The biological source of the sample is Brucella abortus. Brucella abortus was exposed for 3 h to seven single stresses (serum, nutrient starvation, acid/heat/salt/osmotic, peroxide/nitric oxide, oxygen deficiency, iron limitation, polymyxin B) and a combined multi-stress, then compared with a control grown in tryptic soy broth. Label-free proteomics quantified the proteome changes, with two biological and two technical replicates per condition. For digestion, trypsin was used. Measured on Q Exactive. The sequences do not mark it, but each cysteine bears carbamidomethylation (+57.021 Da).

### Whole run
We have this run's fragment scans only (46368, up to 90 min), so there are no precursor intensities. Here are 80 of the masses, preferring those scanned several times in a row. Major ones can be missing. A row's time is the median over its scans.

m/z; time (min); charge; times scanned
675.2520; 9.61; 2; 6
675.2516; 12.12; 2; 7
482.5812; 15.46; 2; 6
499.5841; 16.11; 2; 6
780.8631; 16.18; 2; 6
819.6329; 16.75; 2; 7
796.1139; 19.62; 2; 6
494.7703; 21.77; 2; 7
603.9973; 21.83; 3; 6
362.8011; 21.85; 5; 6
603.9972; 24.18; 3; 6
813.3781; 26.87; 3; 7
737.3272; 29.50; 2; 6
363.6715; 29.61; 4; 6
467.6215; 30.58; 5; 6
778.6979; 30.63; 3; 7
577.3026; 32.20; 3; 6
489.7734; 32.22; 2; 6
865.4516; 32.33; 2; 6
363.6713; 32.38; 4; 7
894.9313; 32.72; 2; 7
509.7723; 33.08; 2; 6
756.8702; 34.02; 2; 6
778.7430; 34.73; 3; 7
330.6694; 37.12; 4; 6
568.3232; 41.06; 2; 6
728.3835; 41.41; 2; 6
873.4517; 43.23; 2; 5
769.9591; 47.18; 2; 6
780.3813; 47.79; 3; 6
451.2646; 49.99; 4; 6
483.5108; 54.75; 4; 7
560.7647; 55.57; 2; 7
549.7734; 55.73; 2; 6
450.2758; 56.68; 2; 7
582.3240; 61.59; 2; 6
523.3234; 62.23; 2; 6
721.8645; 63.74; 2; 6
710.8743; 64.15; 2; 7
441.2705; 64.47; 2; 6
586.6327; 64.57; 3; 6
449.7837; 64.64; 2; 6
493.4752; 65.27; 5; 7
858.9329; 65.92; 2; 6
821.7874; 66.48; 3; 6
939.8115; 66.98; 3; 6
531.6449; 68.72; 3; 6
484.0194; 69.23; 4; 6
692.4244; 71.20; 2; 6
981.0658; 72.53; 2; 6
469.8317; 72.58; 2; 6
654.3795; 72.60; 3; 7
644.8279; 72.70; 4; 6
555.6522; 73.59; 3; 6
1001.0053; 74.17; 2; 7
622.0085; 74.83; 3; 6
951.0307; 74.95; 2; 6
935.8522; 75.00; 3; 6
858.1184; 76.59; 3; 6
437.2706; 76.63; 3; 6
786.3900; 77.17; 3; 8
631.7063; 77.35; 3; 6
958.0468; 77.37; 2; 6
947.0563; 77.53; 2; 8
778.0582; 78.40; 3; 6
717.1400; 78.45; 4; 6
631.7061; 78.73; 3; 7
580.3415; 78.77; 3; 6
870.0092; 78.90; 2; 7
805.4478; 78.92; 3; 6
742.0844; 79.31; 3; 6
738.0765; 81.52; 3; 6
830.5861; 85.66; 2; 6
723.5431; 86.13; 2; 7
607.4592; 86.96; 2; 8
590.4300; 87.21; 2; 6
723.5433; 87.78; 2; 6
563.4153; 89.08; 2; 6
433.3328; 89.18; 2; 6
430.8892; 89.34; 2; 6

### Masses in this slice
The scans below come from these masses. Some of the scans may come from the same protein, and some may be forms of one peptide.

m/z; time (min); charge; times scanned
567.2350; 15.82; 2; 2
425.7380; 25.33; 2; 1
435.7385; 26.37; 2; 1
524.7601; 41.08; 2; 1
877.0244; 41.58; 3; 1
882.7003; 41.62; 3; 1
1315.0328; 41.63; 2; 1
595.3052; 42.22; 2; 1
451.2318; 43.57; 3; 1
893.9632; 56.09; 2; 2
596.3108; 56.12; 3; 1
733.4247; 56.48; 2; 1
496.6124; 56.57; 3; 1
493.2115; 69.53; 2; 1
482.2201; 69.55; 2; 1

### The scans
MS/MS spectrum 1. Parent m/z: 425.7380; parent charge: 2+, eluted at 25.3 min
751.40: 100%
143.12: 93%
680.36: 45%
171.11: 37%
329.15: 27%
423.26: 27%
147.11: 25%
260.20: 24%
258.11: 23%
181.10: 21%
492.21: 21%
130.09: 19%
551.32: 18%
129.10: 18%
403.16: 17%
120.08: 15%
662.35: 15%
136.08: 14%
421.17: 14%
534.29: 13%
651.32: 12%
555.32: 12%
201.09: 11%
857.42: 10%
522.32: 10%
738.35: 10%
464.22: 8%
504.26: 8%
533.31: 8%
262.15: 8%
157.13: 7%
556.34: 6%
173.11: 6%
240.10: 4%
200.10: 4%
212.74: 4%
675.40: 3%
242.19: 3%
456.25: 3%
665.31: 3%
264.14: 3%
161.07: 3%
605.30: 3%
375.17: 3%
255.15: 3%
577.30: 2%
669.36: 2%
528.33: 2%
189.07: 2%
Best candidate: VAEQYLK (confidence 99%)
Source protein: Single-stranded DNA-binding protein (ssb, P0C118)
Interpreted peaks:
147.11 → y1
260.20 → y2
423.26 → y3
551.32 → y4
680.36 → y5
751.40 → y6
171.11 → b2
130.09 → y1-NH3
242.19 → y2-H2O
533.31 → y4-H2O
534.29 → y4-NH3
662.35 → y5-H2O
143.12 → a2
201.09 → int(AE)
240.10 → int(EQ-H2O)
258.11 → int(EQ)
329.15 → int(AEQ)
403.16 → int(EQY-H2O)
421.17 → int(EQY)
492.21 → int(AEQY)
136.08 → Y immonium

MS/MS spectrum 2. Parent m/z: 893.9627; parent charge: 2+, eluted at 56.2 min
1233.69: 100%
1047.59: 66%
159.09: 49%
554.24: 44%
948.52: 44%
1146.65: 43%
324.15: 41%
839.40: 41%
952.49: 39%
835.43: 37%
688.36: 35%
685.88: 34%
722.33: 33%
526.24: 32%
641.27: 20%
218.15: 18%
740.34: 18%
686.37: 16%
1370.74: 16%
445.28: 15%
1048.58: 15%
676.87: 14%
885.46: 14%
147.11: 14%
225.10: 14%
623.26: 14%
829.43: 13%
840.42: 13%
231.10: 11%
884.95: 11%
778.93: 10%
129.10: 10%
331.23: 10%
Best candidate: TEWHSVVIFNENLAK (confidence 99%)
Source protein: Single-stranded DNA-binding protein (ssb, P0C118)
Interpreted peaks:
147.11 → y1
218.15 → y2
331.23 → y3
445.28 → y4
688.36 → y6
835.43 → y7
948.52 → y8
1047.59 → y9
1146.65 → y10
1233.69 → y11
1370.74 → y12
685.88 → y12^2
778.93 → y13^2
231.10 → b2
554.24 → b4
641.27 → b5
740.34 → b6
839.40 → b7
952.49 → b8
129.10 → y1-H2O
676.87 → y12-H2O^2
623.26 → b5-H2O
722.33 → b6-H2O
526.24 → a4
884.95 → prec-H2O^2
885.46 → prec-NH3^2
225.10 → int(HS)
324.15 → int(WH)
159.09 → W immonium

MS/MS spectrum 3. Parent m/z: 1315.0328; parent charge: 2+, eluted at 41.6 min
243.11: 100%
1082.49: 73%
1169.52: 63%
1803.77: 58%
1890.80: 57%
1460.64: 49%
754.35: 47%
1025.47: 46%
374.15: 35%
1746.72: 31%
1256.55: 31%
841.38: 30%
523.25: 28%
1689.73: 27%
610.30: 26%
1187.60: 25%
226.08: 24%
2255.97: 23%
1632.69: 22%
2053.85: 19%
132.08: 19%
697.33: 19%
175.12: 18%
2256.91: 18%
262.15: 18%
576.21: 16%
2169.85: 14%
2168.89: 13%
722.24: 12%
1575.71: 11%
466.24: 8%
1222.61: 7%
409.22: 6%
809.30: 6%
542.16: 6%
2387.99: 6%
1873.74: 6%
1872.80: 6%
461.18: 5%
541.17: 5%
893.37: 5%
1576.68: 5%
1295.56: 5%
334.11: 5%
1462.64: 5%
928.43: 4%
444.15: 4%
Best candidate: NQMSDYSGGGGDFGSSGPSSGSSGGFSR (confidence 99%)
Source protein: Single-stranded DNA-binding protein (ssb, P0C118)
Interpreted peaks:
175.12 → y1
262.15 → y2
409.22 → y3
466.24 → y4
610.30 → y6
697.33 → y7
754.35 → y8
841.38 → y9
928.43 → y10
1025.47 → y11
1082.49 → y12
1169.52 → y13
1256.55 → y14
1460.64 → y16
1632.69 → y18
1689.73 → y19
1746.72 → y20
1803.77 → y21
1890.80 → y22
2053.85 → y23
2168.89 → y24
243.11 → b2
374.15 → b3
461.18 → b4
576.21 → b5
1295.56 → y15-H2O
893.37 → y21-H2O^2
1872.80 → y22-H2O
1873.74 → y22-NH3
226.08 → b2-NH3
444.15 → b4-NH3
722.24 → b6-NH3
334.11 → int(MSD)

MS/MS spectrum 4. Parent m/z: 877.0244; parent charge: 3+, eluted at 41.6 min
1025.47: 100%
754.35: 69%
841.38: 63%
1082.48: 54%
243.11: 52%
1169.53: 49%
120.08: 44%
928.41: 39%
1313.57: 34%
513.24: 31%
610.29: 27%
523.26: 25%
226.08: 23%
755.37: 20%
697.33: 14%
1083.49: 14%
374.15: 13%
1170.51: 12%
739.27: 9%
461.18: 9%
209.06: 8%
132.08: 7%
Same neutral mass as scan 3, in a different charge state and at about the same time. The peaks in common include that scan's y6, y7, y8, y9, y10, y11, y12 and y13.
Best candidate: NQMSDYSGGGGDFGSSGPSSGSSGGFSR (confidence 99%)
Source protein: Single-stranded DNA-binding protein (ssb, P0C118)
Interpreted peaks:
523.26 → y5
610.29 → y6
697.33 → y7
754.35 → y8
841.38 → y9
928.41 → y10
1025.47 → y11
513.24 → y11^2
1082.48 → y12
1169.53 → y13
1313.57 → y15
243.11 → b2
374.15 → b3
461.18 → b4
739.27 → b6
226.08 → b2-NH3
120.08 → F immonium

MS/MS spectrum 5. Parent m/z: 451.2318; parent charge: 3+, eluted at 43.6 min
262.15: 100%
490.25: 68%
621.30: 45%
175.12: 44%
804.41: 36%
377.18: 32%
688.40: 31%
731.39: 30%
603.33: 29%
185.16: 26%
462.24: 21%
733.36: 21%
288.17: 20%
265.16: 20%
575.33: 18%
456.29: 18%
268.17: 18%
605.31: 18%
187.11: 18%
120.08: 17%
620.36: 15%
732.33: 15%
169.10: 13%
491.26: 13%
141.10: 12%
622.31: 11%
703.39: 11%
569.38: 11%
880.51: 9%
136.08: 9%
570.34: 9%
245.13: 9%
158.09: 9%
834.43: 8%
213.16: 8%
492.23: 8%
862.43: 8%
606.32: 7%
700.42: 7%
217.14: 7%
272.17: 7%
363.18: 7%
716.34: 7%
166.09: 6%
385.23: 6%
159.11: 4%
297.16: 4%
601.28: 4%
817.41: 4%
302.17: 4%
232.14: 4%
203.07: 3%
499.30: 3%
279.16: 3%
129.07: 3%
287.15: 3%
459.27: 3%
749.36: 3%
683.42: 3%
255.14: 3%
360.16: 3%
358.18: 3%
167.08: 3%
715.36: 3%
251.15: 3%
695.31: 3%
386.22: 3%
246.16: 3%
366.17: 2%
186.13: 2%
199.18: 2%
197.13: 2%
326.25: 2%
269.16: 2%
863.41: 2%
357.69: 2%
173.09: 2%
Best candidate: FRGELQMLDSR (confidence 99%)
Source protein: Single-stranded DNA-binding protein (ssb, P0C118)
Interpreted peaks:
175.12 → y1
262.15 → y2
377.18 → y3
749.36 → y6
490.25 → b4
603.33 → b5
302.17 → b5^2
731.39 → b6
862.43 → b7
158.09 → y1-NH3
245.13 → y2-NH3
360.16 → y3-NH3
732.33 → y6-NH3
287.15 → b2-NH3
357.69 → b6-NH3^2
703.39 → a6
834.43 → a7
203.07 → int(DS)
120.08 → F immonium

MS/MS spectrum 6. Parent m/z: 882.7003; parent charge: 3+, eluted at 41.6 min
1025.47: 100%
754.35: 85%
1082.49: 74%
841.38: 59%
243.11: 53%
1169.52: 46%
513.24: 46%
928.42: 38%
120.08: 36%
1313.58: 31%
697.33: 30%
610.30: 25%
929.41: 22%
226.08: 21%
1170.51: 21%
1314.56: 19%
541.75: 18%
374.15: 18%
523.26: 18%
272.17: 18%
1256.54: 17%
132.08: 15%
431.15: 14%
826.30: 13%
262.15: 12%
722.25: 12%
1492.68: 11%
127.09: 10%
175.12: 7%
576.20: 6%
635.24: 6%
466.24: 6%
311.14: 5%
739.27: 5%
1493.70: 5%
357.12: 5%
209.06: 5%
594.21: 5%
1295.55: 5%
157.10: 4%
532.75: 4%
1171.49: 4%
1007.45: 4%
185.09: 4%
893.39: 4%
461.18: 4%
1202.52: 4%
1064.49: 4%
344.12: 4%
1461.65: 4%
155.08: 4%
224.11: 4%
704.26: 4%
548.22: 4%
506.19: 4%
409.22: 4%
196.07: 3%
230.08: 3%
Best candidate: NQM(ox)SDYSGGGGDFGSSGPSSGSSGGFSR with an M+1 precursor (confidence 90%)
Source protein: Single-stranded DNA-binding protein (ssb, P0C118)
Interpreted peaks:
175.12 → y1
262.15 → y2
409.22 → y3
466.24 → y4
523.26 → y5
610.30 → y6
697.33 → y7
754.35 → y8
841.38 → y9
928.42 → y10
1025.47 → y11
513.24 → y11^2
1082.49 → y12
541.75 → y12^2
1169.52 → y13
1256.54 → y14
1313.58 → y15
243.11 → b2
1007.45 → y11-H2O
1064.49 → y12-H2O
532.75 → y12-H2O^2
1295.55 → y15-H2O
893.39 → y21-H2O^2
226.08 → b2-NH3
127.09 → int(GP-CO)
155.08 → int(GP)
157.10 → int(PS-CO)
185.09 → int(PS)
230.08 → int(GGD)
120.08 → F immonium

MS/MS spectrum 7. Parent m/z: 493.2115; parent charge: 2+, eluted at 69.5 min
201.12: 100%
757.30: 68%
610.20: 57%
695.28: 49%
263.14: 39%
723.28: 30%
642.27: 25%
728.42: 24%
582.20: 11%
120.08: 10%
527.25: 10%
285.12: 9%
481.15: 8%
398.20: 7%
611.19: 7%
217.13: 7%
Best candidate: DLDDEIPF, carrying a sodium ion in place of a proton (+21.982 Da) at an undetermined site (confidence 90%)
Source protein: Single-stranded DNA-binding protein (ssb, P0C118)
Interpreted peaks:
263.14 → y2
527.25 → y4
642.27 → y5
757.30 → y6
610.20 → b5
723.28 → b6
201.12 → a2
582.20 → a5
695.28 → a6
120.08 → F immonium

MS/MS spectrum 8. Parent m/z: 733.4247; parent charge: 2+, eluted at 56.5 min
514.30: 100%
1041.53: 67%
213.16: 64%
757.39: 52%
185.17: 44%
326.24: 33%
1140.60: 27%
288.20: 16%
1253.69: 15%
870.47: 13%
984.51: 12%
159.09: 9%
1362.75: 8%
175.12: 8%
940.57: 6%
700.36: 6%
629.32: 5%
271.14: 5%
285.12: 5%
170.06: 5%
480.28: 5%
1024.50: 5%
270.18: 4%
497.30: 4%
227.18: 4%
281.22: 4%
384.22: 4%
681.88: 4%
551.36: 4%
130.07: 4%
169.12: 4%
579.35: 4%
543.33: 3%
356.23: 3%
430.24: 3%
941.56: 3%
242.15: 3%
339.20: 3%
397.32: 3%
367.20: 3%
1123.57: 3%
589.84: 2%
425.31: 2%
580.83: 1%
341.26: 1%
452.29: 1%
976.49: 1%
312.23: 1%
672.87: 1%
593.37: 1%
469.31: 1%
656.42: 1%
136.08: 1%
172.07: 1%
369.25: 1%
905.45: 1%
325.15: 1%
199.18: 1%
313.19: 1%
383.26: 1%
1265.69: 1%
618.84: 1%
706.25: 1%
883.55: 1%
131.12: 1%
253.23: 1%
Best candidate: VILVGNLGADPEIR (confidence 99%)
Source protein: Single-stranded DNA-binding protein (ssb, P0C118)
Interpreted peaks:
175.12 → y1
288.20 → y2
514.30 → y4
629.32 → y5
700.36 → y6
757.39 → y7
870.47 → y8
984.51 → y9
1041.53 → y10
1140.60 → y11
1253.69 → y12
213.16 → b2
326.24 → b3
425.31 → b4
1024.50 → y10-NH3
1123.57 → y11-NH3
618.84 → y12-NH3^2
579.35 → b6-NH3
185.17 → a2
397.32 → a4
172.07 → int(GN)
199.18 → int(IL-CO)
227.18 → int(IL)
242.15 → int(LGA)
270.18 → int(LVG)
271.14 → int(VGN)
383.26 → int(ILVG)
384.22 → int(LVGN)

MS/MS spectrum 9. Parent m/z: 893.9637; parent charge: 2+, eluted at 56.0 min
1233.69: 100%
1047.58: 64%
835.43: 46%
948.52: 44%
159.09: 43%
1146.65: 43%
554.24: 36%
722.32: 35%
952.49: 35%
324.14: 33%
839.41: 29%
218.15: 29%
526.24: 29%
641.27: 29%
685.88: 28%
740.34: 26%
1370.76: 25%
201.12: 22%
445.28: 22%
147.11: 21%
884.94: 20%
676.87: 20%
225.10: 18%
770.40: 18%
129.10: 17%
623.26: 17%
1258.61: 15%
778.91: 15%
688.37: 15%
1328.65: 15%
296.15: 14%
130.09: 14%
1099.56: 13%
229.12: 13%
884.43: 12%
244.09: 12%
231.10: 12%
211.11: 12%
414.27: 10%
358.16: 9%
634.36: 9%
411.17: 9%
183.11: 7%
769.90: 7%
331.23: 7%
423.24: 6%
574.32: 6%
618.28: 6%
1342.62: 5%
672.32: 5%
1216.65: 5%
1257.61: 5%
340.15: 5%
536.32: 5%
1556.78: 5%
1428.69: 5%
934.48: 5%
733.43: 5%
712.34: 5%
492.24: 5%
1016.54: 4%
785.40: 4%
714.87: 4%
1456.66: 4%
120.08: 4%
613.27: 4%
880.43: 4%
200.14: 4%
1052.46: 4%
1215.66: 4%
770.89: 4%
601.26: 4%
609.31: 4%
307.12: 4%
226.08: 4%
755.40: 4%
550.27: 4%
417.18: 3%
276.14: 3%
Same precursor as scan 2 and at about the same time. Shared peaks include scan 2's y7, y8, y9, y10, y11, y12, y12^2 and y13^2.
Best candidate: TEWHSVVIFNENLAK (confidence 99%)
Source protein: Single-stranded DNA-binding protein (ssb, P0C118)
Interpreted peaks:
147.11 → y1
218.15 → y2
331.23 → y3
445.28 → y4
574.32 → y5
688.37 → y6
835.43 → y7
948.52 → y8
1047.58 → y9
1146.65 → y10
1233.69 → y11
1370.76 → y12
685.88 → y12^2
778.91 → y13^2
231.10 → b2
417.18 → b3
554.24 → b4
641.27 → b5
740.34 → b6
839.41 → b7
952.49 → b8
1099.56 → b9
785.40 → b13^2
129.10 → y1-H2O
130.09 → y1-NH3
200.14 → y2-H2O
201.12 → y2-NH3
1215.66 → y11-H2O
1216.65 → y11-NH3
676.87 → y12-H2O^2
769.90 → y13-H2O^2
770.40 → y13-NH3^2
623.26 → b5-H2O
722.32 → b6-H2O
934.48 → b8-H2O
526.24 → a4
613.27 → a5
712.34 → a6
884.94 → prec-H2O^2
225.10 → int(HS)
226.08 → int(NE-H2O)
244.09 → int(NE)
296.15 → int(WH-CO)
324.14 → int(WH)
423.24 → int(HSVV)
120.08 → F immonium
159.09 → W immonium

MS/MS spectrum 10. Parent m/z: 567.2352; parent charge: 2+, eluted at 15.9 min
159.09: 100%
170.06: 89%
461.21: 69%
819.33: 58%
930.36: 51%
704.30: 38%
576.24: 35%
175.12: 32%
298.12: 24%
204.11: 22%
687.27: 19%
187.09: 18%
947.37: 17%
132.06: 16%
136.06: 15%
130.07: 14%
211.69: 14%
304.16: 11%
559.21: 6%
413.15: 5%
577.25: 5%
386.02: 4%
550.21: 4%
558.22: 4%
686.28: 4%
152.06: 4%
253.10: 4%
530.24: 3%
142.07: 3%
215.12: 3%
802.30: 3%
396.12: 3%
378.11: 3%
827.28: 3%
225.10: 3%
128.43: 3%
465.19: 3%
Best candidate: WQDQN(deam)GNDR (confidence 99%)
Source protein: Single-stranded DNA-binding protein (ssb, P0C118)
Interpreted peaks:
175.12 → y1
461.21 → y4
576.24 → y5
704.30 → y6
819.33 → y7
559.21 → y5-NH3
686.28 → y6-H2O
687.27 → y6-NH3
802.30 → y7-NH3
930.36 → y8-NH3
465.19 → y8-H2O^2
298.12 → b2-NH3
413.15 → b3-NH3
159.09 → W immonium

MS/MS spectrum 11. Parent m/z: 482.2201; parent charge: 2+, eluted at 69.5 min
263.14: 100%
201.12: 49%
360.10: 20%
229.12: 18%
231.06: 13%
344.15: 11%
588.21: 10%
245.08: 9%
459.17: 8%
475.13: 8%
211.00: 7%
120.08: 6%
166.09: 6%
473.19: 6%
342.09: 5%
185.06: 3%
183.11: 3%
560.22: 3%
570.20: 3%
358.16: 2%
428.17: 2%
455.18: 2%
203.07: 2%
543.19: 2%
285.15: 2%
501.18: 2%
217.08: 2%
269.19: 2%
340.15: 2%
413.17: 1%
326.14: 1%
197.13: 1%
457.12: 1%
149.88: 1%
Best candidate: DLDDEIPF (confidence 99%)
Source protein: Single-stranded DNA-binding protein (ssb, P0C118)
Interpreted peaks:
166.09 → y1
263.14 → y2
229.12 → b2
344.15 → b3
459.17 → b4
588.21 → b5
326.14 → b3-H2O
570.20 → b5-H2O
201.12 → a2
560.22 → a5
203.07 → int(DD-CO)
217.08 → int(DE-CO)
231.06 → int(DD)
245.08 → int(DE)
340.15 → int(DEI-H2O)
342.09 → int(DDE-H2O)
358.16 → int(DEI)
360.10 → int(DDE)
473.19 → int(LDDE)
120.08 → F immonium

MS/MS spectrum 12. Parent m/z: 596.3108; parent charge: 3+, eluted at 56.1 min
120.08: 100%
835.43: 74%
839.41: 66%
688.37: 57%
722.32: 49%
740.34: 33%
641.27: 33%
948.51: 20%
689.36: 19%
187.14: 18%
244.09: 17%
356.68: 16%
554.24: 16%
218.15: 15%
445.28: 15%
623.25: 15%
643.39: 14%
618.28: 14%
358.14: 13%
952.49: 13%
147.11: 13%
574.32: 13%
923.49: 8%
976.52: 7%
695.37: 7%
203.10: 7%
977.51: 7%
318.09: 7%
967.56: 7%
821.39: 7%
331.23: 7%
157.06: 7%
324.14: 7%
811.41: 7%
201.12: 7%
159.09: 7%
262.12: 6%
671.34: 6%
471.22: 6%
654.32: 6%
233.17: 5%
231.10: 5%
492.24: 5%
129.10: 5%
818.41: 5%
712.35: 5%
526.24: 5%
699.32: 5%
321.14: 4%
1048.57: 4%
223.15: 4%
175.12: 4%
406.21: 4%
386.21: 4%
The same neutral mass as scan 2, at another charge and at about the same time. Recurring here: scan 2's b8, y1, y2, y3, y4, y6, y7 and y8.
Best candidate: TEWHSVVIFNENLAK (confidence 99%)
Source protein: Single-stranded DNA-binding protein (ssb, P0C118)
Interpreted peaks:
147.11 → y1
218.15 → y2
331.23 → y3
445.28 → y4
223.15 → y4^2
574.32 → y5
688.37 → y6
835.43 → y7
948.51 → y8
231.10 → b2
554.24 → b4
641.27 → b5
321.14 → b5^2
740.34 → b6
839.41 → b7
952.49 → b8
129.10 → y1-H2O
201.12 → y2-NH3
671.34 → y6-NH3
818.41 → y7-NH3
623.25 → b5-H2O
722.32 → b6-H2O
821.39 → b7-H2O
203.10 → a2
526.24 → a4
811.41 → a7
244.09 → int(NE)
262.12 → int(FN)
324.14 → int(WH)
358.14 → int(NEN)
471.22 → int(NENL)
120.08 → F immonium
159.09 → W immonium

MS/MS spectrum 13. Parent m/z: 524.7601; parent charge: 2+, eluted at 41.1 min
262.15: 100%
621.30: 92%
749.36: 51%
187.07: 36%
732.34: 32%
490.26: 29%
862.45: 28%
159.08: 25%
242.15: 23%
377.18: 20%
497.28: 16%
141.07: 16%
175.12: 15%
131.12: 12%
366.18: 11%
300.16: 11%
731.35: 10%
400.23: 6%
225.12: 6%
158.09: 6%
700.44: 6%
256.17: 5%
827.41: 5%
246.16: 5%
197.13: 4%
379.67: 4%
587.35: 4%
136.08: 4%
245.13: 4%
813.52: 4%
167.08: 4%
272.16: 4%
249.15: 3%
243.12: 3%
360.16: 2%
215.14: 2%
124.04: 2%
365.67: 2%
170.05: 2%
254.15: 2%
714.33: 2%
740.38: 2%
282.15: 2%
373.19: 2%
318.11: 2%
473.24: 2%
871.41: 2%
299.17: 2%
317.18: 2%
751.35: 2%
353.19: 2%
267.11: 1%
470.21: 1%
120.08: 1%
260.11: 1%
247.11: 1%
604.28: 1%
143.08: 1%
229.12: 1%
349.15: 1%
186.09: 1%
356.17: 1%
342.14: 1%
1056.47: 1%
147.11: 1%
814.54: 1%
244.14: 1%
Against scan 5, the neutral mass is about 303.17 Da lighter. Shared peaks include that scan's y1, y2, y3 and y6. Shifted by that mass: scan 5's b5 to 300.16 (b3 here).
Best candidate: GELQMLDSR (confidence 99%)
Source protein: Single-stranded DNA-binding protein (ssb, P0C118)
Interpreted peaks:
175.12 → y1
262.15 → y2
377.18 → y3
490.26 → y4
621.30 → y5
749.36 → y6
862.45 → y7
187.07 → b2
300.16 → b3
158.09 → y1-NH3
244.14 → y2-H2O
245.13 → y2-NH3
360.16 → y3-NH3
473.24 → y4-NH3
604.28 → y5-NH3
731.35 → y6-H2O
732.34 → y6-NH3
366.18 → y6-H2O^2
282.15 → b3-H2O
159.08 → a2
272.16 → a3
229.12 → int(LD)
242.15 → int(LQ)
260.11 → int(QM)
373.19 → int(LQM)
Likely interfering peptide: AALVYGQMNEPPGAR (3+, m/z 525.27): b2 143.08, y2 246.16, b3 256.17, y4 400.23, y5 497.28, y7 740.38, y8 871.41

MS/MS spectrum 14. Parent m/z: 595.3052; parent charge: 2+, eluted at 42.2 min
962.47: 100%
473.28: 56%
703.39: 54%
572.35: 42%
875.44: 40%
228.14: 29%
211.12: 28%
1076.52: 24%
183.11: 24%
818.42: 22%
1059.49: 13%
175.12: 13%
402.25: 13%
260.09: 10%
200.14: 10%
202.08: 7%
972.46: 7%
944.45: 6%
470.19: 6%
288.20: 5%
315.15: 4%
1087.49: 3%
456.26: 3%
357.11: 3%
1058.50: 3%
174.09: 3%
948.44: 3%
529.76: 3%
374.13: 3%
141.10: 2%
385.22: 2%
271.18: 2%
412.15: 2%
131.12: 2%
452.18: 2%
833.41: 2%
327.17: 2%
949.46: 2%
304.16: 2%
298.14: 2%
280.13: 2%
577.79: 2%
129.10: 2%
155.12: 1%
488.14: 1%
Best candidate: LNSGDMVANLR (confidence 99%)
Source protein: Single-stranded DNA-binding protein (ssb, P0C118)
Interpreted peaks:
175.12 → y1
288.20 → y2
402.25 → y3
473.28 → y4
572.35 → y5
703.39 → y6
818.42 → y7
875.44 → y8
962.47 → y9
1076.52 → y10
228.14 → b2
271.18 → y2-NH3
385.22 → y3-NH3
456.26 → y4-NH3
944.45 → y9-H2O
1058.50 → y10-H2O
1059.49 → y10-NH3
529.76 → y10-H2O^2
298.14 → b3-NH3
470.19 → b5-NH3
200.14 → a2
174.09 → int(NS-CO)
202.08 → int(NS)
260.09 → int(SGD)
374.13 → int(NSGD)

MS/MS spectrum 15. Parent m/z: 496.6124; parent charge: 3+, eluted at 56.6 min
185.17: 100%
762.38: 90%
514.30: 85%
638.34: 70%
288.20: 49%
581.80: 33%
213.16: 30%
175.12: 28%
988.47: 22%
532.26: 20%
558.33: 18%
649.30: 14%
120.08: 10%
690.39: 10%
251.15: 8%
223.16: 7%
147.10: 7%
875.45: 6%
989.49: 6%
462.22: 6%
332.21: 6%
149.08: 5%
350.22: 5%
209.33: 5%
Best candidate: VILVGNLGADPEIR and a sodium ion in place of a proton (+21.982 Da), position not fixed by the fragments (confidence 40%)
Source protein: Single-stranded DNA-binding protein (ssb, P0C118), if the peptide is right
Interpreted peaks:
175.12 → y1
288.20 → y2
514.30 → y4
532.26 → y10^2
581.80 → y11^2
638.34 → y12^2
213.16 → b2
185.17 → a2

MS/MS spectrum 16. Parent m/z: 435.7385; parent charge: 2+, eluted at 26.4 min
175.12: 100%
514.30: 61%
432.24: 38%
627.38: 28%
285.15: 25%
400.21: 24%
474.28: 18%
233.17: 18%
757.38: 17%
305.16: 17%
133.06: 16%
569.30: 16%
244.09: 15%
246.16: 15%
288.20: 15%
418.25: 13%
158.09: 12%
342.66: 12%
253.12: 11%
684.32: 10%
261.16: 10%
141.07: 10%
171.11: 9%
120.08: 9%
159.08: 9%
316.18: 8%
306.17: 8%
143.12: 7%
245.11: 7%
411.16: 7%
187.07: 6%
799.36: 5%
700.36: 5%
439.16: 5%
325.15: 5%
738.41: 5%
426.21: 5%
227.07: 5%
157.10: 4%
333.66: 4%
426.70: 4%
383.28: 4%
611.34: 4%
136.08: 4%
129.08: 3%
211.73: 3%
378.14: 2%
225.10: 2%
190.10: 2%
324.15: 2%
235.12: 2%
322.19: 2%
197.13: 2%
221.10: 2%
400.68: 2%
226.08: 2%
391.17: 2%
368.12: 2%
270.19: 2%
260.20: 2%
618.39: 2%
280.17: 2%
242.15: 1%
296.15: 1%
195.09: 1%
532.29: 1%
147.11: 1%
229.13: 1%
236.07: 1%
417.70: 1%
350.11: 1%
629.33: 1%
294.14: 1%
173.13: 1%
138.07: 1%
Against scan 8, the neutral mass is about 595.37 Da lighter. Recurring here: that scan's y1, y2, y4, y5, y6 and y7.
Best candidate: LGADPEIR (confidence 99%)
Source protein: Single-stranded DNA-binding protein (ssb, P0C118)
Interpreted peaks:
175.12 → y1
288.20 → y2
514.30 → y4
629.33 → y5
700.36 → y6
757.38 → y7
171.11 → b2
242.15 → b3
158.09 → y1-NH3
270.19 → y2-H2O
143.12 → a2
244.09 → int(GAD)

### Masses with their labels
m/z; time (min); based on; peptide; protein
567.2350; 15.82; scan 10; WQDQN(deam)GNDR; ssb
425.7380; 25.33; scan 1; VAEQYLK; ssb
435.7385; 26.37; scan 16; LGADPEIR; ssb
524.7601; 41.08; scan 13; GELQMLDSR; ssb
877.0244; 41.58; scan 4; NQMSDYSGGGGDFGSSGPSSGSSGGFSR; ssb
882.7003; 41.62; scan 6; NQM(ox)SDYSGGGGDFGSSGPSSGSSGGFSR with an M+1 precursor; ssb
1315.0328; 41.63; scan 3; NQMSDYSGGGGDFGSSGPSSGSSGGFSR; ssb
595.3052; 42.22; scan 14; LNSGDMVANLR; ssb
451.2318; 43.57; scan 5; FRGELQMLDSR; ssb
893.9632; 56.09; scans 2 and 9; TEWHSVVIFNENLAK; ssb
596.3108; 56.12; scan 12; TEWHSVVIFNENLAK; ssb
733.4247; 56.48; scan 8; VILVGNLGADPEIR; ssb
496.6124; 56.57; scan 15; VILVGNLGADPEIR plus a sodium ion in place of a proton (+21.982 Da), site not determined (only a guess); ssb, if the peptide is right
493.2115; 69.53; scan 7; DLDDEIPF with a sodium ion in place of a proton (+21.982 Da); the site is not settled; ssb
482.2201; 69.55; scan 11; DLDDEIPF; ssb

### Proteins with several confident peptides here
- Scans 1, 2, 3, 4, 5, 6, 7, 8, 9, 10, 11, 12, 13, 14 and 16: 10 peptides of Single-stranded DNA-binding protein (ssb, P0C118). These scans cover residues 8-21, 23-33, 52-73, 89-97, 107-117 and 133-168 of its 168 residues. Scan 15 may belong here too.